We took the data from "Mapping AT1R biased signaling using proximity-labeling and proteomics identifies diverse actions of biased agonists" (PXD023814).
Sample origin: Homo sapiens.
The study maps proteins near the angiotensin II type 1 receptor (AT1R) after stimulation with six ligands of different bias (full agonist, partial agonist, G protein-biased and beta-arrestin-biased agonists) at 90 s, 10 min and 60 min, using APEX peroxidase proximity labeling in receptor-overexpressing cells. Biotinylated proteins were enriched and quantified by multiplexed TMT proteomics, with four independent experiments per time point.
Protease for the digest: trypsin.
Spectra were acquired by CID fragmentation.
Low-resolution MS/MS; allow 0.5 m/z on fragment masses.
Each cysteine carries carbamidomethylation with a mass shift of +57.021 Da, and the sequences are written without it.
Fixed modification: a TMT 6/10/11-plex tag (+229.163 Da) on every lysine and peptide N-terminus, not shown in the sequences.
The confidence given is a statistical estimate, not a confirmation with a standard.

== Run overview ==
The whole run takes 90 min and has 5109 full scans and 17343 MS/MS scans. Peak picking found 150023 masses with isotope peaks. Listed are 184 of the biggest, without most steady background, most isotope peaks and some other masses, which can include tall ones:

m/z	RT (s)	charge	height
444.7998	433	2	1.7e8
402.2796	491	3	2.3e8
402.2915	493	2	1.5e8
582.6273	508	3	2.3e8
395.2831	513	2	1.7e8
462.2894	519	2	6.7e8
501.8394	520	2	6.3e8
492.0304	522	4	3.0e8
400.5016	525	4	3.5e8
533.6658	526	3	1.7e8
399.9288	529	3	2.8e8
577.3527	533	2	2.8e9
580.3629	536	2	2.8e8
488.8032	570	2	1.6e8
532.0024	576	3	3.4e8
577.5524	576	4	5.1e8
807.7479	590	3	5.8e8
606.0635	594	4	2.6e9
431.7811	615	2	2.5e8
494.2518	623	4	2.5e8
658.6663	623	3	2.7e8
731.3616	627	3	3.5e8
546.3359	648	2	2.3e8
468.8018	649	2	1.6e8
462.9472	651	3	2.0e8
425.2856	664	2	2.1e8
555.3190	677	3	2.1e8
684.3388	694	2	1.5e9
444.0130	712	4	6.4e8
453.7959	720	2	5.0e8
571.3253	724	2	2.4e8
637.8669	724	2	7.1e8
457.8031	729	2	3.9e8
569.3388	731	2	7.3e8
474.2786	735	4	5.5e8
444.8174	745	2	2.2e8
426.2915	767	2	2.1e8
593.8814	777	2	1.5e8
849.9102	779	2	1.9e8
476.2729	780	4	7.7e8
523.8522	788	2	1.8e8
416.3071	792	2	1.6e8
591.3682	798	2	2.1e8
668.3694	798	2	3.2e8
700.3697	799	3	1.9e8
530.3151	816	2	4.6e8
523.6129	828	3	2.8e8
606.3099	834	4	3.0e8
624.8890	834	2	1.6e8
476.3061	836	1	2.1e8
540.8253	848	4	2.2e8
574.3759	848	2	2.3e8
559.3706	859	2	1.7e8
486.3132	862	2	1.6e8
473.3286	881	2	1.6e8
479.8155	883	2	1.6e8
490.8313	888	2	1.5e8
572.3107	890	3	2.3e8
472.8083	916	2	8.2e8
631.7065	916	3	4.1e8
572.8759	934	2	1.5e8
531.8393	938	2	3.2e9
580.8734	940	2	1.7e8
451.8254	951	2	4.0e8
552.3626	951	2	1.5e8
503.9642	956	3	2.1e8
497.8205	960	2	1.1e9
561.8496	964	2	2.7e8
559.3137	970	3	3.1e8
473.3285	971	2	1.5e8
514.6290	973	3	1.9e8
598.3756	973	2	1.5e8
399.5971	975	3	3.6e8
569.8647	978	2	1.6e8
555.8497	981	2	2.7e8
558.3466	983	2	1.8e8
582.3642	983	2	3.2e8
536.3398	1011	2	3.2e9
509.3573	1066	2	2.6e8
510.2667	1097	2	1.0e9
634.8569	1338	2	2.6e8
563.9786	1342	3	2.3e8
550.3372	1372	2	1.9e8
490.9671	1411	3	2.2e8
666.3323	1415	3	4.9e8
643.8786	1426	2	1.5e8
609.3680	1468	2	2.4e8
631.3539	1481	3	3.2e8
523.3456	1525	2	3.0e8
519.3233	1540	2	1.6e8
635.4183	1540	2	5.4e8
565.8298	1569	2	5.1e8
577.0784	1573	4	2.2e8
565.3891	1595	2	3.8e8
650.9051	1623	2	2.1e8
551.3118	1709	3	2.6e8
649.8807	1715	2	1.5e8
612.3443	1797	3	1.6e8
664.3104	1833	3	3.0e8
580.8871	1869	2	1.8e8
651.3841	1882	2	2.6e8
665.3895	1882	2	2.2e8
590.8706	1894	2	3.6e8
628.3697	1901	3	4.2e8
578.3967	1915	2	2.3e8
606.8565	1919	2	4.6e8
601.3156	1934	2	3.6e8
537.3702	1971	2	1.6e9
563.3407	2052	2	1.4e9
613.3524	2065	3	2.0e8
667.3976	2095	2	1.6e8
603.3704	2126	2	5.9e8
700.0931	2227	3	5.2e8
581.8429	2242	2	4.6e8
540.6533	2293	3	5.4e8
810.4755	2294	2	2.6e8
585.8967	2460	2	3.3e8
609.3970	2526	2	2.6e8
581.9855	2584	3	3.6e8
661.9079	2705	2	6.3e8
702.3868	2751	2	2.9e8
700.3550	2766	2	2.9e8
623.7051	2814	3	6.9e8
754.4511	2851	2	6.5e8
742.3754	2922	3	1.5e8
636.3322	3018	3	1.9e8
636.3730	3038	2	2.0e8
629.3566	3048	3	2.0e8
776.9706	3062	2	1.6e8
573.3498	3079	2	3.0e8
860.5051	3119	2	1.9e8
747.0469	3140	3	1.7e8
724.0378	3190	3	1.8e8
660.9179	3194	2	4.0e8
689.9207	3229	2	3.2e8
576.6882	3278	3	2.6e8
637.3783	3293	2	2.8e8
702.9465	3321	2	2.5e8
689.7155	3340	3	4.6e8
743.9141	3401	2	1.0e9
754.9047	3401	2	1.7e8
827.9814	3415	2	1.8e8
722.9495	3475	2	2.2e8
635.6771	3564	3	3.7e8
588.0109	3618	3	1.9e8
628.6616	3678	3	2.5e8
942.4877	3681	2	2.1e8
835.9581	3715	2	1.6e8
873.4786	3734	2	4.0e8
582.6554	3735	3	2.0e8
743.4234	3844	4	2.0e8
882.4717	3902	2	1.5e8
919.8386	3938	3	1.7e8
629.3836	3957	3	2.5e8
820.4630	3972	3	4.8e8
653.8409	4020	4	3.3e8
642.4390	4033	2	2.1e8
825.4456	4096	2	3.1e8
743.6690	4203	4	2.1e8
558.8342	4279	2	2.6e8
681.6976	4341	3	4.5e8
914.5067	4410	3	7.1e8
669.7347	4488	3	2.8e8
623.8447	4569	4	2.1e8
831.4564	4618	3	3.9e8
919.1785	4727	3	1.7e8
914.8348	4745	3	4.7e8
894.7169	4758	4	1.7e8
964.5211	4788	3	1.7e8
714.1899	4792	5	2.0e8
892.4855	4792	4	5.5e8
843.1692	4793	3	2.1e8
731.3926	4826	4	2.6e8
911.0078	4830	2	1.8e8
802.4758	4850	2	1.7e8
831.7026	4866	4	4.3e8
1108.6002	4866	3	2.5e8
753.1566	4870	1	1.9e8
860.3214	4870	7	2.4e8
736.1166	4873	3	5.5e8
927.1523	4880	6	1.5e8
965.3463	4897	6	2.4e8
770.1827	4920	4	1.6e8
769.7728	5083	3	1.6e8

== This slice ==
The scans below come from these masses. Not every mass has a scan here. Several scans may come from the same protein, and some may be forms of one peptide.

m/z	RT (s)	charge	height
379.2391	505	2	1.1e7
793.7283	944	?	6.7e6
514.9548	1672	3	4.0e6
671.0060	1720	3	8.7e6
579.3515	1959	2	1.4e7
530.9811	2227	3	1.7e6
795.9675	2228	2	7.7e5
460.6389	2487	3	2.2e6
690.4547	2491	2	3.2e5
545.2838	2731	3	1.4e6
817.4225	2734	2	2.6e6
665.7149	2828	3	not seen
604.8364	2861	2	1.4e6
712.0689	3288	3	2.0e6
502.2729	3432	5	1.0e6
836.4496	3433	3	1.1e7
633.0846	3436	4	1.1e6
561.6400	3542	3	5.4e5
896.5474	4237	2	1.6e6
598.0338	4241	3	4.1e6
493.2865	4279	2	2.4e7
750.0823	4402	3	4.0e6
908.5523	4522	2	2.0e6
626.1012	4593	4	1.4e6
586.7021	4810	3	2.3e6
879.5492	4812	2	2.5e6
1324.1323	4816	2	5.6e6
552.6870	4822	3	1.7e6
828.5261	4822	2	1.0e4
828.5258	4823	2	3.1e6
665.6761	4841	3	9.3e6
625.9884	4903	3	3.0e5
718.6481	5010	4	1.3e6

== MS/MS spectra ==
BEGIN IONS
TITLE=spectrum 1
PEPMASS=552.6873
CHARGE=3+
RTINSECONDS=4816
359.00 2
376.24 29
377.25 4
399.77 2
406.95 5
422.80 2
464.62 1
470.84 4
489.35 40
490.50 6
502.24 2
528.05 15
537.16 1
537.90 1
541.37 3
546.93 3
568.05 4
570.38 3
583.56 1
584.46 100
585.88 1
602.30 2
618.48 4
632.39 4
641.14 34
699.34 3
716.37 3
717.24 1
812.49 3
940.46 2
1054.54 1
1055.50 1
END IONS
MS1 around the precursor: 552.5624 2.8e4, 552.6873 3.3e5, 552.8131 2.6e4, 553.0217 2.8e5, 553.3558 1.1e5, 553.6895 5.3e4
Peptide call: EGLLGLQNLLK
P(correct): 90%
Other possibilities: none
Peak annotations: 376.24 [y1], 377.25 [y1+i], 406.95 [b6(2+)], 489.35 [y2], 490.50 [y2+i], 528.05 [b8(2+)], 546.93 [p-18(3+)], 584.46 [b9(2+)], 602.30 [y3], 641.14 [b10(2+)], 716.37 [y4], 717.24 [y4+i], 812.49 [b6], 940.46 [b7], 1054.54 [b8], 1055.50 [b8+i]

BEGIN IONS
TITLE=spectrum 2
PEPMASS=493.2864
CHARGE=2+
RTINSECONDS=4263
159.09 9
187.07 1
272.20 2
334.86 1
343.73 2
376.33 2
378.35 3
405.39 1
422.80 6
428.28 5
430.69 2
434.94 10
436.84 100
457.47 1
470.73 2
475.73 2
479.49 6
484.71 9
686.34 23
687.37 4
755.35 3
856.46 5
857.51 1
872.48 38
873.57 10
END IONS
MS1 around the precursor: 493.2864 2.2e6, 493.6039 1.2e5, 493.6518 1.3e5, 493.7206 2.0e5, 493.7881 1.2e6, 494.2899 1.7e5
Peptide call: no confident match

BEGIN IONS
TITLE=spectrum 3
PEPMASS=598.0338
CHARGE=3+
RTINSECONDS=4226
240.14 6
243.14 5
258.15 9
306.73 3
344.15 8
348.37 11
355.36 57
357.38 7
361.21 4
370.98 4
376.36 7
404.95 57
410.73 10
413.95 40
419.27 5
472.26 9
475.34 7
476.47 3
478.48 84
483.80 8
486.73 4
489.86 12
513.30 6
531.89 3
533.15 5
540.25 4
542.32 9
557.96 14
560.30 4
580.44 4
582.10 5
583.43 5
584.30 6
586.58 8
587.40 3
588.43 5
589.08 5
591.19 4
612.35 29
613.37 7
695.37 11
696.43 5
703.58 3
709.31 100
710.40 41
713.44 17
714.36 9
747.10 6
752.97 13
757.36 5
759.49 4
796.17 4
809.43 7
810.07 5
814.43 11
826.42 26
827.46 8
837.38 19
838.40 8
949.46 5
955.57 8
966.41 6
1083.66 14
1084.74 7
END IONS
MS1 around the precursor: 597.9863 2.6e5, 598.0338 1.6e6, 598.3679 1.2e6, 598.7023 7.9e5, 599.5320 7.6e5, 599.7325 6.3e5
Peptide call: ALVVTLEQPPNLLR
P(correct): 99%
Other possibilities: none
Protein: Eukaryotic translation initiation factor 4 gamma 1 (EIF4G1, Q04637)
Peak annotations: 258.15 [y4(2+)], 355.36 [y6(2+)], 413.95 [b6(2+)], 419.27 [y7(2+)], 478.48 [b7(2+)], 483.80 [y8(2+)], 513.30 [b3], 540.25 [y9(2+)], 542.32 [b8(2+)], 584.30 [a4], 612.35 [b4 or y5], 695.37 [b5-18], 709.31 [y6], 710.40 [y6+i], 713.44 [b5], 714.36 [b5+i], 752.97 [b12(2+)], 826.42 [b6], 827.46 [b6+i], 837.38 [y7], 838.40 [y7+i], 949.46 [y8-17], 955.57 [b7], 966.41 [y8], 1083.66 [b8], 1084.74 [b8+i]

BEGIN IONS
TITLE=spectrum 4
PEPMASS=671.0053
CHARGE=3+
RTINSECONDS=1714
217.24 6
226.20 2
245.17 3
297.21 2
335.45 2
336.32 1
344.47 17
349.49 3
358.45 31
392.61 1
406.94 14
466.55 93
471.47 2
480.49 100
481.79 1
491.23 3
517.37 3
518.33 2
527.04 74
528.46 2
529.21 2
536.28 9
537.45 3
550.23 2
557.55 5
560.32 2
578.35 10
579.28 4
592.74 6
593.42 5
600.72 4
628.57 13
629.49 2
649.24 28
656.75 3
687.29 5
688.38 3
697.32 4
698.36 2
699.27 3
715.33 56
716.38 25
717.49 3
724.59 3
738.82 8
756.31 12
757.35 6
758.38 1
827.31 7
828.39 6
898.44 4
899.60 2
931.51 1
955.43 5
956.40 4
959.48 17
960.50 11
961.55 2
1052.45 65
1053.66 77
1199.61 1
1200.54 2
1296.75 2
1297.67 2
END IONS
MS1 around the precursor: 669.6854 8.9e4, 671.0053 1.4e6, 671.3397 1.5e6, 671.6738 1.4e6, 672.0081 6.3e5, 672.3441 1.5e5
Peptide call: FNSHPFPGAAGYPTYR
P(correct): 99%
Other possibilities: none
Protein: Kin of IRRE-like protein 1 (KIRREL1, Q96J84)
Peak annotations: 358.45 [b4(2+)], 406.94 [b5(2+)], 480.49 [b6(2+)], 491.23 [b2], 527.04 [y10(2+)], 536.28 [y4], 537.45 [y4+i], 557.55 [b8(2+)], 560.32 [b3-18], 578.35 [b3], 579.28 [b3+i], 592.74 [b9(2+)], 600.72 [y11(2+)], 628.57 [b10(2+)], 649.24 [y12(2+)], 656.75 [b11(2+)], 687.29 [a4], 697.32 [b4-18], 698.36 [b4-18+i], 699.27 [y5], 715.33 [b4], 716.38 [b4+i], 756.31 [y6], 757.35 [y6+i], 827.31 [y7], 898.44 [y8], 899.60 [y8+i], 955.43 [y9], 959.48 [b6], 960.50 [b6+i], 1052.45 [y10], 1199.61 [y11]

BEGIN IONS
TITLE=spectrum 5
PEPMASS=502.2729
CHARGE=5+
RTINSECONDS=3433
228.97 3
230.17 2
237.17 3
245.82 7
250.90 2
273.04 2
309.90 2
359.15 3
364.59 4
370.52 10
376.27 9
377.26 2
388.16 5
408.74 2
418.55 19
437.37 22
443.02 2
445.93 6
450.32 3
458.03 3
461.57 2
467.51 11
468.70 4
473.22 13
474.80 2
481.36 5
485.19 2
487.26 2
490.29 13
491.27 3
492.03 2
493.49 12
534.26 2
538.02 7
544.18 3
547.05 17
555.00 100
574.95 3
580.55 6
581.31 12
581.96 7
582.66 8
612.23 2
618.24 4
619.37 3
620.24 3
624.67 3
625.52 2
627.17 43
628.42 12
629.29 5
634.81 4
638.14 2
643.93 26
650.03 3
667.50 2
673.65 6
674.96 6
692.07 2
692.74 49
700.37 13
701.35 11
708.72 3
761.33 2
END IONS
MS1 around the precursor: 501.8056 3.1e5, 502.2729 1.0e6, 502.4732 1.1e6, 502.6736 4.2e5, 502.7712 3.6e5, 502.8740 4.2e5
Peptide call: ITHSPLTICFPEYTGANK
P(correct): 90%
Other possibilities: none
Protein: Guanine nucleotide-binding protein G(i) subunit alpha-2 (GNAI2, P04899)
Peak annotations: 376.27 [y1], 377.26 [y1+i], 473.22 [y2-17], 490.29 [y2], 491.27 [y2+i], 547.05 [b8(2+)], 555.00 [y8(2+)], 581.31 [b3], 627.17 [b9(2+)], 628.42 [y9(2+)], 700.37 [b10(2+)]

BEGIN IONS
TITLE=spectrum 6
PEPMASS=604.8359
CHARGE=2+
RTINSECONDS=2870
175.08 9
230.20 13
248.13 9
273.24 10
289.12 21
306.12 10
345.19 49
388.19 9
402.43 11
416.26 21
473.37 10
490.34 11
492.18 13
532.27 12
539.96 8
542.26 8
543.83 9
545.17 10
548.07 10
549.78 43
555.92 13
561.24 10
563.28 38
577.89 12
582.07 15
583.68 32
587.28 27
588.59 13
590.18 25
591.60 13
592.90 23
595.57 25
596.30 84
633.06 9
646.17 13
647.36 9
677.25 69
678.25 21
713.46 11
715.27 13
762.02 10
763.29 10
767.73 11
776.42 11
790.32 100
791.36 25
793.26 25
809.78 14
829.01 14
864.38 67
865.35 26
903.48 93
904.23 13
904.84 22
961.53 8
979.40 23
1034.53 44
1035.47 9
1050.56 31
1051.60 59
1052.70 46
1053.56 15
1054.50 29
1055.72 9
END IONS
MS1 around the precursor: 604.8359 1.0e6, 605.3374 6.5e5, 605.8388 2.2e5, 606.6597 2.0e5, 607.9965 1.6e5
Peptide call: DAFNLLMR
P(correct): 99%
Other possibilities: none
Protein: Choline transporter-like protein 5 (SLC44A5, Q8NCS7)
Peak annotations: 175.08 [y1], 289.12 [y2-17], 306.12 [y2], 345.19 [b1], 388.19 [a2], 416.26 [b2], 532.27 [y4], 545.17 [b3-18], 563.28 [b3], 646.17 [y5], 677.25 [b4], 678.25 [b4+i], 790.32 [b5], 791.36 [b5+i], 793.26 [y6], 864.38 [y7], 865.35 [y7+i], 903.48 [b6], 1034.53 [b7], 1035.47 [b7+i]

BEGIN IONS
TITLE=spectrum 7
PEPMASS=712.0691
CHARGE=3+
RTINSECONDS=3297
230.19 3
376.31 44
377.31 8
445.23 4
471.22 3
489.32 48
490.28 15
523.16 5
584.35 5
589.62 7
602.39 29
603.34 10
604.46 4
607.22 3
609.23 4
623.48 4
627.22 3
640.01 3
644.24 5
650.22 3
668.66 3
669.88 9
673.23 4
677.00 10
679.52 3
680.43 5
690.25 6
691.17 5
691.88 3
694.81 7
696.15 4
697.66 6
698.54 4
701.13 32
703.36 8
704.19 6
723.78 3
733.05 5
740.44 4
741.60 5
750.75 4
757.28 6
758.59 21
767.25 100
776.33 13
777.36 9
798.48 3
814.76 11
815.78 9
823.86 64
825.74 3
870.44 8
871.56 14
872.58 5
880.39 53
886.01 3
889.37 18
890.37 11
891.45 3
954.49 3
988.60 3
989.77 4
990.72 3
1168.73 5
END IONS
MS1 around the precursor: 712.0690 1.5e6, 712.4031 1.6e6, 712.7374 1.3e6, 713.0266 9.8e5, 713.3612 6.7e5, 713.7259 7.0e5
Peptide call: DSNMVLSNSNQLLLK
P(correct): 99%
Other possibilities: none
Protein: Kin of IRRE-like protein 1 (KIRREL1, Q96J84)
Peak annotations: 376.31 [y1], 377.31 [y1+i], 489.32 [y2], 490.28 [y2+i], 584.35 [y3-18], 602.39 [y3], 603.34 [y3+i], 623.48 [y9(2+)], 701.13 [b11-18(2+)], 767.25 [b12(2+)], 776.33 [b5], 823.86 [b13(2+)], 880.39 [b14(2+)], 889.37 [b6], 890.37 [b6+i]

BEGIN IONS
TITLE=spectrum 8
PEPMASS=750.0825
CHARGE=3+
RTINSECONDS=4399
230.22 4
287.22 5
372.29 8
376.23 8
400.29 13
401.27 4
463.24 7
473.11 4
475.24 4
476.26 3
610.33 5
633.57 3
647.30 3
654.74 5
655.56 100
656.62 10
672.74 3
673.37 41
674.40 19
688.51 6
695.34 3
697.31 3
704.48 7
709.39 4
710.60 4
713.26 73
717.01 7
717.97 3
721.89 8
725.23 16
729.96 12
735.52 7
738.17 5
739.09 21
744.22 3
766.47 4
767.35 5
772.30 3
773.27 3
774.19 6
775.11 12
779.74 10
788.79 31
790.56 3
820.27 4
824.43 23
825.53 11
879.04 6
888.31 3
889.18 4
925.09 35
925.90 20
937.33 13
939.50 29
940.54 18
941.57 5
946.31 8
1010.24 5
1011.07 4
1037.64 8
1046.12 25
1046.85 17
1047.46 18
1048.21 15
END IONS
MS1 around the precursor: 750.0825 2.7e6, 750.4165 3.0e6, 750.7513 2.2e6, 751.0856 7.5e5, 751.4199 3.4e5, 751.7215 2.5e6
Peptide call: GLPLVDDGGWNTVPISK with a sodium ion in place of a proton (+21.982 Da); the site is not settled
P(correct): 90%
Other possibilities: none
Protein: Eukaryotic translation initiation factor 4 gamma 1 (EIF4G1, Q04637)
Peak annotations: 287.22 [b1], 372.29 [a2], 376.23 [y1], 400.29 [b2], 401.27 [b2+i], 463.24 [y2], 610.33 [b4], 673.37 [y4], 674.40 [y4+i], 709.39 [b5], 713.26 [y11(2+)], 729.96 [b12-18(2+)], 739.09 [b12(2+)], 788.79 [b13(2+)], 824.43 [b6], 825.53 [b6+i], 925.09 [y15(2+)], 937.33 [b16(2+)]

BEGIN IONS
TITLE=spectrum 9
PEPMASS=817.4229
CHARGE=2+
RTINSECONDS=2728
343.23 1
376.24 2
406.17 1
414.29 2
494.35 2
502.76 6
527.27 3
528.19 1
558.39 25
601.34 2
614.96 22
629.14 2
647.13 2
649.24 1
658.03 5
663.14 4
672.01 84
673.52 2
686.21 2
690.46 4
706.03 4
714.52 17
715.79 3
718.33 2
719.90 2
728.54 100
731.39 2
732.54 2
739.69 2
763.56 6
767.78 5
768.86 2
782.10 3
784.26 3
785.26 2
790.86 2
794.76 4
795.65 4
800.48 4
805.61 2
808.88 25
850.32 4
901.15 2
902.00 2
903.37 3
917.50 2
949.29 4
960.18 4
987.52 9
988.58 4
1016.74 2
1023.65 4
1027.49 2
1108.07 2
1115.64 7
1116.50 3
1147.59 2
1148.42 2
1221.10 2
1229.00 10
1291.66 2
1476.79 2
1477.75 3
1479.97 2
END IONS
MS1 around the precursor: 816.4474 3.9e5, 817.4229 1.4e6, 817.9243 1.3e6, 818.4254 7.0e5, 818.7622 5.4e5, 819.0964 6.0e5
Peptide call: IALYCHQLNIC
P(correct): 99%
Other possibilities: none
Protein: Catenin alpha-1 (CTNNA1, P35221) (or a close relative)
Peak annotations: 527.27 [b3], 528.19 [b3+i], 558.39 [b7(2+)], 614.96 [b8(2+)], 672.01 [b9(2+)], 690.46 [b4], 728.54 [b10(2+)], 784.26 [y6], 785.26 [y6+i], 850.32 [b5], 987.52 [b6], 988.58 [b6+i], 1115.64 [b7], 1116.50 [b7+i], 1229.00 [b8], 1291.66 [y10]

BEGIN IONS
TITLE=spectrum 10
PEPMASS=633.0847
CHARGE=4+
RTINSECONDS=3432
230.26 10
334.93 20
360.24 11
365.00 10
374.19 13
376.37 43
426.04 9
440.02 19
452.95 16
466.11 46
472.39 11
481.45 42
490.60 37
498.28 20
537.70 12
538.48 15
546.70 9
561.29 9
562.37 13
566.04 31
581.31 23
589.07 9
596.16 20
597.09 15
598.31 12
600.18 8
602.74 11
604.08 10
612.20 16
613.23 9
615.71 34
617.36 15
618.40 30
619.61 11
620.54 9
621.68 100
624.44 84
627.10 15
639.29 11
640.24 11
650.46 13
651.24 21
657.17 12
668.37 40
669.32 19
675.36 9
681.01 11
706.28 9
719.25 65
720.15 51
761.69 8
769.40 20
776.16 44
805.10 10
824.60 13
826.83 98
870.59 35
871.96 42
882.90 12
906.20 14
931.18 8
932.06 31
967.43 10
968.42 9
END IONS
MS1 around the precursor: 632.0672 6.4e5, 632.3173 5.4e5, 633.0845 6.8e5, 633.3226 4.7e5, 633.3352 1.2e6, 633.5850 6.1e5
Against scan 5, the neutral mass is about 21.98 Da heavier. Recurring here: scan 5's b3, b9(2+) and y1. Moved by the same mass, divided by the ion's charge: that scan's y8(2+) to 566.04, y9(2+) to 639.29.
Peptide call: ITHSPLTICFPEYTGANK, carrying a sodium ion in place of a proton (+21.982 Da) at an undetermined site
P(correct): 90%
Other possibilities: none
Protein: Guanine nucleotide-binding protein G(i) subunit alpha-2 (GNAI2, P04899)
Peak annotations: 334.93 [b4(2+)], 376.37 [y1], 440.02 [b6(2+)], 472.39 [y2-18], 490.60 [b7(2+) or y2], 561.29 [y3], 566.04 [y8(2+)], 581.31 [b3], 618.40 [y4], 627.10 [b9(2+)], 639.29 [y9(2+)], 650.46 [b4-18], 668.37 [b4], 669.32 [b4+i], 719.25 [y5 or y10(2+)], 776.16 [y11(2+)], 824.60 [b12(2+)], 826.83 [y12(2+)], 882.90 [y13(2+)], 906.20 [b13(2+)]

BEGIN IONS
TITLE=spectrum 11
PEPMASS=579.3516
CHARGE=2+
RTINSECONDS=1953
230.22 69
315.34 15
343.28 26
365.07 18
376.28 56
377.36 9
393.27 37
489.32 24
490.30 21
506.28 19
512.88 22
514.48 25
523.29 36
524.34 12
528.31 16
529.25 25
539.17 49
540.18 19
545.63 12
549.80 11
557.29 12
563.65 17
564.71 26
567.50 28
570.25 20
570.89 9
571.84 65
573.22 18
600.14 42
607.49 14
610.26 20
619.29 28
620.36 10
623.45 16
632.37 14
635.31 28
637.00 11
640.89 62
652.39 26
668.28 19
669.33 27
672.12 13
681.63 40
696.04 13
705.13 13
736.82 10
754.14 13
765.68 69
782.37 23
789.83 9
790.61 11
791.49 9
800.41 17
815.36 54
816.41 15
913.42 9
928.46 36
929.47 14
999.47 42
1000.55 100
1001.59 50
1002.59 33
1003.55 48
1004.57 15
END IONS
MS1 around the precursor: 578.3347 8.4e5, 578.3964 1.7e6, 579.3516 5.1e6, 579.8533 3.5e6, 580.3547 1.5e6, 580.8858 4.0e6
Peptide call: none found

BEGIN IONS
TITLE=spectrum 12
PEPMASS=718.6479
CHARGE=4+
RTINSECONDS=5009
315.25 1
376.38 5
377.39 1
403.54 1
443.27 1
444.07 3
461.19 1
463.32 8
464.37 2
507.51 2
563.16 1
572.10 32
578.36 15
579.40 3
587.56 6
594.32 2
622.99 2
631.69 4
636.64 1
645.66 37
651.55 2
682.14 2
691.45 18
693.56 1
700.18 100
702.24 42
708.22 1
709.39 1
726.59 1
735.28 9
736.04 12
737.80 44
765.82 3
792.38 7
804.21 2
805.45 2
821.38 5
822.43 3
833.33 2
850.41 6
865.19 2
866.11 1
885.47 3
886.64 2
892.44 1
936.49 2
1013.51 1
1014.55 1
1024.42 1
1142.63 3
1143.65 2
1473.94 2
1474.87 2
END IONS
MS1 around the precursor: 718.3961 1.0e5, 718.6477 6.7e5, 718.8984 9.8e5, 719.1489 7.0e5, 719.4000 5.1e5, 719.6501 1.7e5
Peptide call: VQEIWQEFLAPGAPSAINLDSK
P(correct): 99%
Other possibilities: none
Protein: Regulator of G-protein signaling 7 (RGS7, P49802)
Peak annotations: 376.38 [y1], 377.39 [y1+i], 463.32 [y2], 464.37 [y2+i], 572.10 [b7(2+)], 578.36 [y3], 579.40 [y3+i], 587.56 [y9(2+)], 622.99 [y10(2+)], 645.66 [b8(2+)], 651.55 [y11(2+)], 691.45 [y4], 700.18 [y12(2+)], 702.24 [b9(2+)], 735.28 [y13(2+)], 805.45 [y5], 885.47 [b5], 886.64 [b5+i], 1142.63 [b7]

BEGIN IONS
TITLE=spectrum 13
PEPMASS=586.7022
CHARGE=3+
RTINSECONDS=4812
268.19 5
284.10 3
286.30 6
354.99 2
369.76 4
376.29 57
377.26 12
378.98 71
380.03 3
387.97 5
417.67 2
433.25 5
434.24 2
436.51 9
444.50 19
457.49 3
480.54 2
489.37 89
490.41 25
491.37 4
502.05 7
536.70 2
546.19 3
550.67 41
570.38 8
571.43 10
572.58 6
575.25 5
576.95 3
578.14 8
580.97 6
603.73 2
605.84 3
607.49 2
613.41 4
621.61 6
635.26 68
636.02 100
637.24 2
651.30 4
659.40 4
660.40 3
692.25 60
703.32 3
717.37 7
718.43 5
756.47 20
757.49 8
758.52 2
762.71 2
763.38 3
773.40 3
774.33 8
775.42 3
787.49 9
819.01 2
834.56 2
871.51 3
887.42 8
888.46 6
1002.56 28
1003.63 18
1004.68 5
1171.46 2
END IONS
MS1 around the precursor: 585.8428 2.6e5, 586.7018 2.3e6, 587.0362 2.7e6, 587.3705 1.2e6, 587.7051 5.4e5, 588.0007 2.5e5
Peptide call: GAVLFGLDPAVIK
P(correct): 99%
Other possibilities: none
Protein: Heat shock 70 kDa protein 12A (HSPA12A, O43301)
Peak annotations: 376.29 [y1], 377.26 [y1+i], 378.98 [y5(2+) or b6-18(2+)], 436.51 [y6(2+)], 444.50 [b7(2+)], 489.37 [y2], 490.41 [y2+i], 550.67 [b9(2+)], 571.43 [y3-17], 635.26 [b11(2+)], 651.30 [y10(2+)], 659.40 [y4], 692.25 [b12(2+)], 717.37 [b5], 756.47 [y5], 757.49 [y5+i], 871.51 [y6], 887.42 [b7], 888.46 [b7+i], 1002.56 [b8], 1003.63 [b8+i]

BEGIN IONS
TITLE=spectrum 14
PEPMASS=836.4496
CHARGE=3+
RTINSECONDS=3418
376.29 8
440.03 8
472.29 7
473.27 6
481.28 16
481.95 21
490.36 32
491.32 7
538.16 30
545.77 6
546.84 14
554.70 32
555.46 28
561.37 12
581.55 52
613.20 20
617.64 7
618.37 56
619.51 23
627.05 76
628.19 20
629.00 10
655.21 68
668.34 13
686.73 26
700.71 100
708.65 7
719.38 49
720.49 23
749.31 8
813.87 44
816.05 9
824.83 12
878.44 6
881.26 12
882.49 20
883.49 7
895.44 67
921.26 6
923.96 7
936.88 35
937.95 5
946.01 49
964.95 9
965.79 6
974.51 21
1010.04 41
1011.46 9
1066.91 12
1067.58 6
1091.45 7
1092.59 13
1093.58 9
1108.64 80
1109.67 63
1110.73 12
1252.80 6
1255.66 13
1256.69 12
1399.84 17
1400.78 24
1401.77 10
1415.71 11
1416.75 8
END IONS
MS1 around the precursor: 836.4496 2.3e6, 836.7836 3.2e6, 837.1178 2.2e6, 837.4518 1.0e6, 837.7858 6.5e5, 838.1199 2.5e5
The same neutral mass as scan 5, at another charge and at about the same time. Shared peaks include scan 5's b8(2+), b9(2+), b10(2+), y1 and y2.
Peptide call: ITHSPLTICFPEYTGANK
P(correct): 99%
Other possibilities: none
Protein: Guanine nucleotide-binding protein G(i) subunit alpha-2 (GNAI2, P04899)
Peak annotations: 376.29 [y1], 440.03 [b6(2+)], 472.29 [y2-18], 490.36 [y2], 491.32 [y2+i], 546.84 [b8(2+)], 561.37 [y3], 618.37 [y4], 619.51 [y4+i], 627.05 [b9(2+)], 668.34 [b4], 700.71 [b10(2+)], 708.65 [y10(2+)], 719.38 [y5], 720.49 [y5+i], 813.87 [b12(2+)], 878.44 [b6], 882.49 [y6], 883.49 [y6+i], 895.44 [b13(2+)], 964.95 [b15-18(2+)], 1011.46 [y7], 1066.91 [b17(2+)], 1092.59 [b8], 1093.58 [b8+i], 1108.64 [y8], 1109.67 [y8+i], 1252.80 [b9], 1255.66 [y9], 1256.69 [y9+i], 1399.84 [b10], 1415.71 [y10], 1416.75 [y10+i]

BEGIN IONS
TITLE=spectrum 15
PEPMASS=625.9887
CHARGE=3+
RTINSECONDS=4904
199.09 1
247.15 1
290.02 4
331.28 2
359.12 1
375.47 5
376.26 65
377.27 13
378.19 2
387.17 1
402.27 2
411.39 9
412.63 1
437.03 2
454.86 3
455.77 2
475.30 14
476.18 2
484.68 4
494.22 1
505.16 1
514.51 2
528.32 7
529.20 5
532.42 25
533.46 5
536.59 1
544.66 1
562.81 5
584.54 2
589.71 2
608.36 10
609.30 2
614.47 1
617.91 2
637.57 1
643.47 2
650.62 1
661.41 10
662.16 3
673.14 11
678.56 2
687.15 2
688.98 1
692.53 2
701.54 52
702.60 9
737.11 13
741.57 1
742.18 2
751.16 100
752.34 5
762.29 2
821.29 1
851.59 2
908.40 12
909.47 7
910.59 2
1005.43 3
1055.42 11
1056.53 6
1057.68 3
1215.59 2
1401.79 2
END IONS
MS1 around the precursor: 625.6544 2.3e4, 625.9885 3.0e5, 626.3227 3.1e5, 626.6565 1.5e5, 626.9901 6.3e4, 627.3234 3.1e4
Peptide call: VWDMFFCEGVK
P(correct): 99%
Other possibilities: none
Protein: TBC1 domain family member 10B (TBC1D10B, Q4KMP7) (or a close relative)
Peak annotations: 376.26 [y1], 377.27 [y1+i], 402.27 [y5-18(2+)], 411.39 [y5(2+)], 454.86 [b5(2+)], 475.30 [y2], 476.18 [y2+i], 484.68 [y6(2+)], 528.32 [b6(2+)], 532.42 [y3], 533.46 [y3+i], 608.36 [b7(2+)], 661.41 [y4], 673.14 [b8(2+)], 701.54 [b9(2+)], 751.16 [b10(2+)], 908.40 [b5], 909.47 [b5+i], 1055.42 [b6], 1056.53 [b6+i], 1215.59 [b7]

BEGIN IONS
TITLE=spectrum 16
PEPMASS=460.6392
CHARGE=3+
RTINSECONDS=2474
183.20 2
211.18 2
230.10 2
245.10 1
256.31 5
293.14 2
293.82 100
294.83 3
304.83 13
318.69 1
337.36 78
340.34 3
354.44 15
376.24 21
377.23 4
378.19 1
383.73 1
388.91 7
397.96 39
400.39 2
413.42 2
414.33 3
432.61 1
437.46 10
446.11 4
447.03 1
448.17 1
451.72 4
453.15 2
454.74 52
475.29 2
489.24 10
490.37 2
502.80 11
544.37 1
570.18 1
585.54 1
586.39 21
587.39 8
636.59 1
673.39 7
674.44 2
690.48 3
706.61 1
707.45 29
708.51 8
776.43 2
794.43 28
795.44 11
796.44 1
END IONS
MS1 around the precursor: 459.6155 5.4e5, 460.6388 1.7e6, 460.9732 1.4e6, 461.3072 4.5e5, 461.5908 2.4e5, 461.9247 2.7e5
Peptide call: ALPPVSPLK
P(correct): 99%
Other possibilities: none
Protein: Eukaryotic translation initiation factor 4 gamma 1 (EIF4G1, Q04637)
Peak annotations: 293.82 [y3(2+)], 304.83 [b4(2+)], 337.36 [y4(2+)], 354.44 [b5(2+)], 376.24 [y1], 377.23 [y1+i], 388.91 [b6-18(2+)], 397.96 [b6(2+)], 414.33 [b2], 437.46 [b7-18(2+)], 454.74 [p-18(3+)], 489.24 [y2], 490.37 [y2+i], 502.80 [b8(2+)], 586.39 [y3], 587.39 [y3+i], 673.39 [y4], 674.44 [y4+i], 707.45 [b5], 708.51 [b5+i], 794.43 [b6], 795.44 [b6+i]

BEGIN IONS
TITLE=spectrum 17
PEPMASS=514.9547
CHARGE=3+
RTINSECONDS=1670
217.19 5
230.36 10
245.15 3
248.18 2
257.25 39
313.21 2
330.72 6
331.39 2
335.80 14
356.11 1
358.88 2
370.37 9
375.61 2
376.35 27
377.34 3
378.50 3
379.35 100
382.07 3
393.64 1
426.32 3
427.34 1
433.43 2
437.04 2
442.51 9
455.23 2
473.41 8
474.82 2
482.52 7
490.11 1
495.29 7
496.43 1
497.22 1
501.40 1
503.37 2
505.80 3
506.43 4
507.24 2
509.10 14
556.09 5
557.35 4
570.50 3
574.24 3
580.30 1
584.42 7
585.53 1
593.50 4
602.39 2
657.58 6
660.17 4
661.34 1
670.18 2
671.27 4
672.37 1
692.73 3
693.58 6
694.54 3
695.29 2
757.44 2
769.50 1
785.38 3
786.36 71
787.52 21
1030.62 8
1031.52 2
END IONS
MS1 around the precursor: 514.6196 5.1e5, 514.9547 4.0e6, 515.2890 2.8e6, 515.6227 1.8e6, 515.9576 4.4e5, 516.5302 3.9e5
Peptide call: PVMNDPFHK
P(correct): 99%
Other possibilities: none
Protein: Glutamate-rich protein 5 (ERICH5, Q6P6B1)
Peak annotations: 257.25 [y2(2+)], 330.72 [y3(2+)], 370.37 [y4-18(2+)], 376.35 [y1], 377.34 [y1+i], 379.35 [y4(2+)], 426.32 [b2], 437.04 [y5(2+)], 442.51 [b6(2+)], 495.29 [y2-18], 496.43 [y2-18+i], 509.10 [p-18(3+)], 557.35 [b3], 584.42 [b8(2+)], 671.27 [b4], 672.37 [b4+i], 786.36 [b5], 787.52 [b5+i], 1030.62 [b7], 1031.52 [b7+i]

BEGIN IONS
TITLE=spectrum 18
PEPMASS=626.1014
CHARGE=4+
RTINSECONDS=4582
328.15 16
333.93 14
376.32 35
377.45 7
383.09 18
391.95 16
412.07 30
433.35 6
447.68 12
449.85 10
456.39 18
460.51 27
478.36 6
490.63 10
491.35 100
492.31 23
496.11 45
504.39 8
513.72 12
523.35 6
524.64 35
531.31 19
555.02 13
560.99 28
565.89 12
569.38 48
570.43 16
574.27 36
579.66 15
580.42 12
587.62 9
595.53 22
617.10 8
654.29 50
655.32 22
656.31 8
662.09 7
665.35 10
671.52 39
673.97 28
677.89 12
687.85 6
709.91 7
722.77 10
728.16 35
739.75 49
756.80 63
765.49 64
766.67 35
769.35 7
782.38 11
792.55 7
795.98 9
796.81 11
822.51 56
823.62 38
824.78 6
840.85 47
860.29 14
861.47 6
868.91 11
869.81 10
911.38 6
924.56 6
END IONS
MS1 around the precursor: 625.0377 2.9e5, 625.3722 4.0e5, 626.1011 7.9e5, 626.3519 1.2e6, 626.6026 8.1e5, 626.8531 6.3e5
Peptide call: LILPVGPAGGNQMLEQYDK
P(correct): 99%
Other possibilities: none
Protein: Protein-L-isoaspartate(D-aspartate) O-methyltransferase (PCMT1, P22061)
Peak annotations: 376.32 [y1], 377.45 [y1+i], 456.39 [b2 or y5(2+)], 491.35 [y2], 492.31 [y2+i], 524.64 [b9(2+)], 569.38 [b3], 570.43 [b3+i], 654.29 [y3], 655.32 [y3+i], 673.97 [b12(2+)], 728.16 [y10(2+)], 739.75 [b13(2+)], 756.80 [y11(2+)], 765.49 [b5], 766.67 [b5+i], 782.38 [y4], 795.98 [b14(2+)], 822.51 [b6], 823.62 [b6+i], 840.85 [y13(2+)], 868.91 [y14(2+)], 911.38 [y5], 924.56 [b16(2+)]

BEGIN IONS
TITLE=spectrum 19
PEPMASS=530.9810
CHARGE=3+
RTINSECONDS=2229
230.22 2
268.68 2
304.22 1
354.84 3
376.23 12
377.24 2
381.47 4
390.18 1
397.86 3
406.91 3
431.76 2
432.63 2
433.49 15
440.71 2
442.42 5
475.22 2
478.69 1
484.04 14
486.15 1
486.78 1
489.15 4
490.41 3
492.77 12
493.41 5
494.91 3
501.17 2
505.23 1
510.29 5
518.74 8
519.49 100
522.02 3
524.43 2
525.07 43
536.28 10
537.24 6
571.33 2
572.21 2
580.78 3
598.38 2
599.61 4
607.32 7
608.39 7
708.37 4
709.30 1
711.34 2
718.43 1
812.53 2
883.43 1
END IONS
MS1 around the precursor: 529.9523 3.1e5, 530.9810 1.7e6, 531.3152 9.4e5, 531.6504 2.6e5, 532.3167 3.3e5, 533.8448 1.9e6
Peptide call: LPSALTATACK
P(correct): 99%
Other possibilities: none
Protein: La-related protein 4B (LARP4B, Q92615)
Peak annotations: 268.68 [y2(2+)], 354.84 [y4(2+)], 376.23 [y1], 377.24 [y1+i], 397.86 [b6-18(2+)], 406.91 [b6(2+)], 433.49 [b7-18(2+)], 442.42 [b7(2+)], 484.04 [b8-18(2+)], 492.77 [b8(2+)], 519.49 [b9-18(2+)], 525.07 [p-18(3+)], 536.28 [y2], 607.32 [y3], 708.37 [y4], 709.30 [y4+i], 812.53 [b6]

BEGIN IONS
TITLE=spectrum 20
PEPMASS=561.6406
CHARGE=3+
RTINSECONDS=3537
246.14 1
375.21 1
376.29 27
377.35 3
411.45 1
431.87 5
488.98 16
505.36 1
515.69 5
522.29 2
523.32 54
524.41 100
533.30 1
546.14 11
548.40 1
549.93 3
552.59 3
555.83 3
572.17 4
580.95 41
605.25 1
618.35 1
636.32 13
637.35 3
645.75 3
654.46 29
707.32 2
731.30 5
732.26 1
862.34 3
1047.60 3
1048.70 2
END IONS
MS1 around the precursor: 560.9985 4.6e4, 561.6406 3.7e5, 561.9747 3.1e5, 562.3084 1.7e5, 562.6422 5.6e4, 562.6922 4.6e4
Peptide call: MSPDAMNALFK
P(correct): 99%
Other possibilities: none
Protein: Heat shock 70 kDa protein 12A (HSPA12A, O43301)
Peak annotations: 376.29 [y1], 377.35 [y1+i], 431.87 [b6(2+)], 488.98 [b7(2+)], 523.32 [y2], 524.41 [b8(2+)], 555.83 [p-18(3+)], 580.95 [b9(2+)], 636.32 [y3], 637.35 [y3+i], 654.46 [b10(2+)], 731.30 [b5], 732.26 [b5+i], 862.34 [b6], 1047.60 [b8], 1048.70 [b8+i]

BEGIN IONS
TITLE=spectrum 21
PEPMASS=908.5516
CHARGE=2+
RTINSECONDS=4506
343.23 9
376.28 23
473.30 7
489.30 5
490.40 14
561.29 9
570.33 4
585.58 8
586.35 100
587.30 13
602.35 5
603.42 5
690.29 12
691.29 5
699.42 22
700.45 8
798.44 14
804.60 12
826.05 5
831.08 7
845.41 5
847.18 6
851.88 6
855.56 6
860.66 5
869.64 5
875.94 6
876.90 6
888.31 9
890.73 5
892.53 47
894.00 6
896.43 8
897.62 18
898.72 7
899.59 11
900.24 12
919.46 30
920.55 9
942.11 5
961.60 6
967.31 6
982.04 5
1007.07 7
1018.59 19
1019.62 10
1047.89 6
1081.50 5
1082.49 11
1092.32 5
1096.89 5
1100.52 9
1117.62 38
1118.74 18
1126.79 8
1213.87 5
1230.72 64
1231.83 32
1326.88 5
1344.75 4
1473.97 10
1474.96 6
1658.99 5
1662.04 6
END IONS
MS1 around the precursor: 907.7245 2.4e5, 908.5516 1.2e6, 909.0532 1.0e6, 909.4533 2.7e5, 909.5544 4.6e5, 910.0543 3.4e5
Peptide call: IFAENDVVIPLK
P(correct): 99%
Other possibilities: none
Protein: Carboxymethylenebutenolidase homolog (CMBL, Q96DG6)
Peak annotations: 343.23 [b1], 376.28 [y1], 473.30 [b2-17], 489.30 [y2], 490.40 [b2], 561.29 [b3], 586.35 [y3], 587.30 [y3+i], 690.29 [b4], 691.29 [b4+i], 699.42 [y4], 700.45 [y4+i], 798.44 [y5], 804.60 [b5], 897.62 [y6], 898.72 [y6+i], 899.59 [p-18(2+)], 919.46 [b6], 920.55 [b6+i], 1018.59 [b7], 1019.62 [b7+i], 1100.52 [b8-17], 1117.62 [b8], 1118.74 [b8+i], 1126.79 [y8], 1230.72 [b9], 1231.83 [b9+i], 1326.88 [y10], 1473.97 [y11], 1474.96 [y11+i]

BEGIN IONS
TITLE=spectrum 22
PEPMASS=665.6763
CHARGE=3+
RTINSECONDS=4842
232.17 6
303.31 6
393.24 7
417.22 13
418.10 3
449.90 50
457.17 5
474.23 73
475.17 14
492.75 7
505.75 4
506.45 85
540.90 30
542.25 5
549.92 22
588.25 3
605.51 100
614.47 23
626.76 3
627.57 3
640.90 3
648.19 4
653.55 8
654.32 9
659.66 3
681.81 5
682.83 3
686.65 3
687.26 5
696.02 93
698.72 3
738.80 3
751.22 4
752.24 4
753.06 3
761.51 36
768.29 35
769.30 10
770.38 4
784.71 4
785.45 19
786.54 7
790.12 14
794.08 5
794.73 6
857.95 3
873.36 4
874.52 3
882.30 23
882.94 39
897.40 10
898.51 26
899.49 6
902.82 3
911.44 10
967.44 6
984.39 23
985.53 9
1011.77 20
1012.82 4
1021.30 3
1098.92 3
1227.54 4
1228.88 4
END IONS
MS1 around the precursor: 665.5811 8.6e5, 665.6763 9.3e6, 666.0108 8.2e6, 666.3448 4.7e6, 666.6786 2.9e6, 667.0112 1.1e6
Peptide call: QALQDLLSEYMGNAGR
P(correct): 99%
Other possibilities: none
Protein: Catenin alpha-1 (CTNNA1, P35221)
Peak annotations: 232.17 [y2], 417.22 [y4], 418.10 [y4+i], 457.17 [y5-17], 474.23 [y5], 475.17 [y5+i], 492.75 [y9(2+)], 506.45 [b7(2+)], 542.25 [b3], 549.92 [b8(2+)], 588.25 [y6-17], 605.51 [b9-18(2+) or y11(2+)], 614.47 [b9(2+)], 654.32 [y12-18(2+)], 696.02 [b10(2+)], 761.51 [b11(2+)], 768.29 [y7], 769.30 [y7+i], 785.45 [b5], 786.54 [b5+i], 790.12 [b12(2+)], 882.94 [b14(2+)], 897.40 [y8], 898.51 [b6], 899.49 [b6+i], 911.44 [b15(2+)], 967.44 [y9-17], 984.39 [y9], 985.53 [y9+i], 1011.77 [b7], 1012.82 [b7+i], 1227.54 [b9]

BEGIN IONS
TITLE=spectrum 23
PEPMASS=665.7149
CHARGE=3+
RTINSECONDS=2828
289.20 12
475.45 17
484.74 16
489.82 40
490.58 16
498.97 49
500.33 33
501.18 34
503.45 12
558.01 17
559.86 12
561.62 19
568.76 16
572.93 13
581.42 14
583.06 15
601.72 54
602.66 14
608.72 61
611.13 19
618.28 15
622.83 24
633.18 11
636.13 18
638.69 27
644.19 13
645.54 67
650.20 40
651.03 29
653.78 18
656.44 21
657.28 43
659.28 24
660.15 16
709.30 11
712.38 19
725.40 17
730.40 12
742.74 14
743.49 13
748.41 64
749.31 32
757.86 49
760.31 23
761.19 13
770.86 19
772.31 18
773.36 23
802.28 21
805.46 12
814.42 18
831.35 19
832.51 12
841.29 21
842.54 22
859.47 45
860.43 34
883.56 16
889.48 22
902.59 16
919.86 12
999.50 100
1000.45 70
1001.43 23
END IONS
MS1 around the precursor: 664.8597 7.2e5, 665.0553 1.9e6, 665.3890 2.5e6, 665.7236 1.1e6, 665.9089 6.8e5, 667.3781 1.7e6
Peptide call: TTVQLSHPAAMELVLR
P(correct): 99%
Other possibilities: none
Protein: Kinesin-like protein KIF13A (KIF13A, Q9H1H9)
Peak annotations: 498.97 [b7(2+)], 500.33 [y4], 568.76 [y10(2+)], 583.06 [b9(2+)], 618.28 [b10(2+)], 659.28 [b4], 748.41 [b12(2+)], 760.31 [y6], 761.19 [y6+i], 814.42 [y7-17], 831.35 [y7], 832.51 [y7+i], 859.47 [b6], 999.50 [y9], 1000.45 [y9+i]

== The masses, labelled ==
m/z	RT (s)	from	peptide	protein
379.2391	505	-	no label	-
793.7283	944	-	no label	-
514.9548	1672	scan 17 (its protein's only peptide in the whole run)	PVMNDPFHK	ERICH5 (rests on one peptide)
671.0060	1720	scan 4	FNSHPFPGAAGYPTYR	KIRREL1
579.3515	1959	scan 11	no label	-
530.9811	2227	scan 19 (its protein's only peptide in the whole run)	LPSALTATACK	LARP4B (rests on one peptide)
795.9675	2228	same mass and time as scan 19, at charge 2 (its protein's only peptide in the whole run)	LPSALTATACK	LARP4B (rests on one peptide)
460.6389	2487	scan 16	ALPPVSPLK	EIF4G1
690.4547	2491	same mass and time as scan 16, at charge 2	ALPPVSPLK	EIF4G1
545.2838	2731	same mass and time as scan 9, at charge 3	IALYCHQLNIC	CTNNA1 (or a close relative)
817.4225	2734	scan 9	IALYCHQLNIC	CTNNA1 (or a close relative)
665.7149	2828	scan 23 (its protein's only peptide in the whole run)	TTVQLSHPAAMELVLR	KIF13A (rests on one peptide)
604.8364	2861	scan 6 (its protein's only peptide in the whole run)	DAFNLLMR	SLC44A5 (rests on one peptide)
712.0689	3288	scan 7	DSNMVLSNSNQLLLK	KIRREL1
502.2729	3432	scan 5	ITHSPLTICFPEYTGANK	GNAI2
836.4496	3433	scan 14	ITHSPLTICFPEYTGANK	GNAI2
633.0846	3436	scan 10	ITHSPLTICFPEYTGANK and a sodium ion in place of a proton (+21.982 Da), position not fixed by the fragments	GNAI2
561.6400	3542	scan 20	MSPDAMNALFK	HSPA12A
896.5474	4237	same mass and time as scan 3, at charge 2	ALVVTLEQPPNLLR	EIF4G1
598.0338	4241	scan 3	ALVVTLEQPPNLLR	EIF4G1
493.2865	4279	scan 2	no label	-
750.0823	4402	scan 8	GLPLVDDGGWNTVPISK + a sodium ion in place of a proton (+21.982 Da) (site open)	EIF4G1
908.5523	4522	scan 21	IFAENDVVIPLK	CMBL
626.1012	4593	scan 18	LILPVGPAGGNQMLEQYDK	PCMT1
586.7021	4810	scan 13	GAVLFGLDPAVIK	HSPA12A
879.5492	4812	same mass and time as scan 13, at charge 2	GAVLFGLDPAVIK	HSPA12A
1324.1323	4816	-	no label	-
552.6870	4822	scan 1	EGLLGLQNLLK	-
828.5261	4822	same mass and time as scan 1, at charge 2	EGLLGLQNLLK	-
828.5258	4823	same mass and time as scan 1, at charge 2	EGLLGLQNLLK	-
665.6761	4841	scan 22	QALQDLLSEYMGNAGR	CTNNA1
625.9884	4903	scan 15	VWDMFFCEGVK	TBC1D10B (or a close relative)
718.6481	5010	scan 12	VQEIWQEFLAPGAPSAINLDSK	RGS7

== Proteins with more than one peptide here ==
- Scans 3, 8 and 16: 3 peptides of Eukaryotic translation initiation factor 4 gamma 1 (EIF4G1, Q04637). These scans cover residues 1043-1059, 1226-1234 and 1530-1543 of its 1599 residues.
- Scans 4 and 7: 2 peptides of Kin of IRRE-like protein 1 (KIRREL1, Q96J84). These scans cover residues 345-359 and 690-705 of its 757 residues.
- Scans 9 and 22: 2 peptides of Catenin alpha-1 (CTNNA1, P35221). These scans cover residues 342-357 and 783-793 of its 906 residues. 1 of the peptides could also come from a close relative.
- Scans 13 and 20: 2 peptides of Heat shock 70 kDa protein 12A (HSPA12A, O43301). These scans cover residues 443-453 and 517-529 of its 675 residues.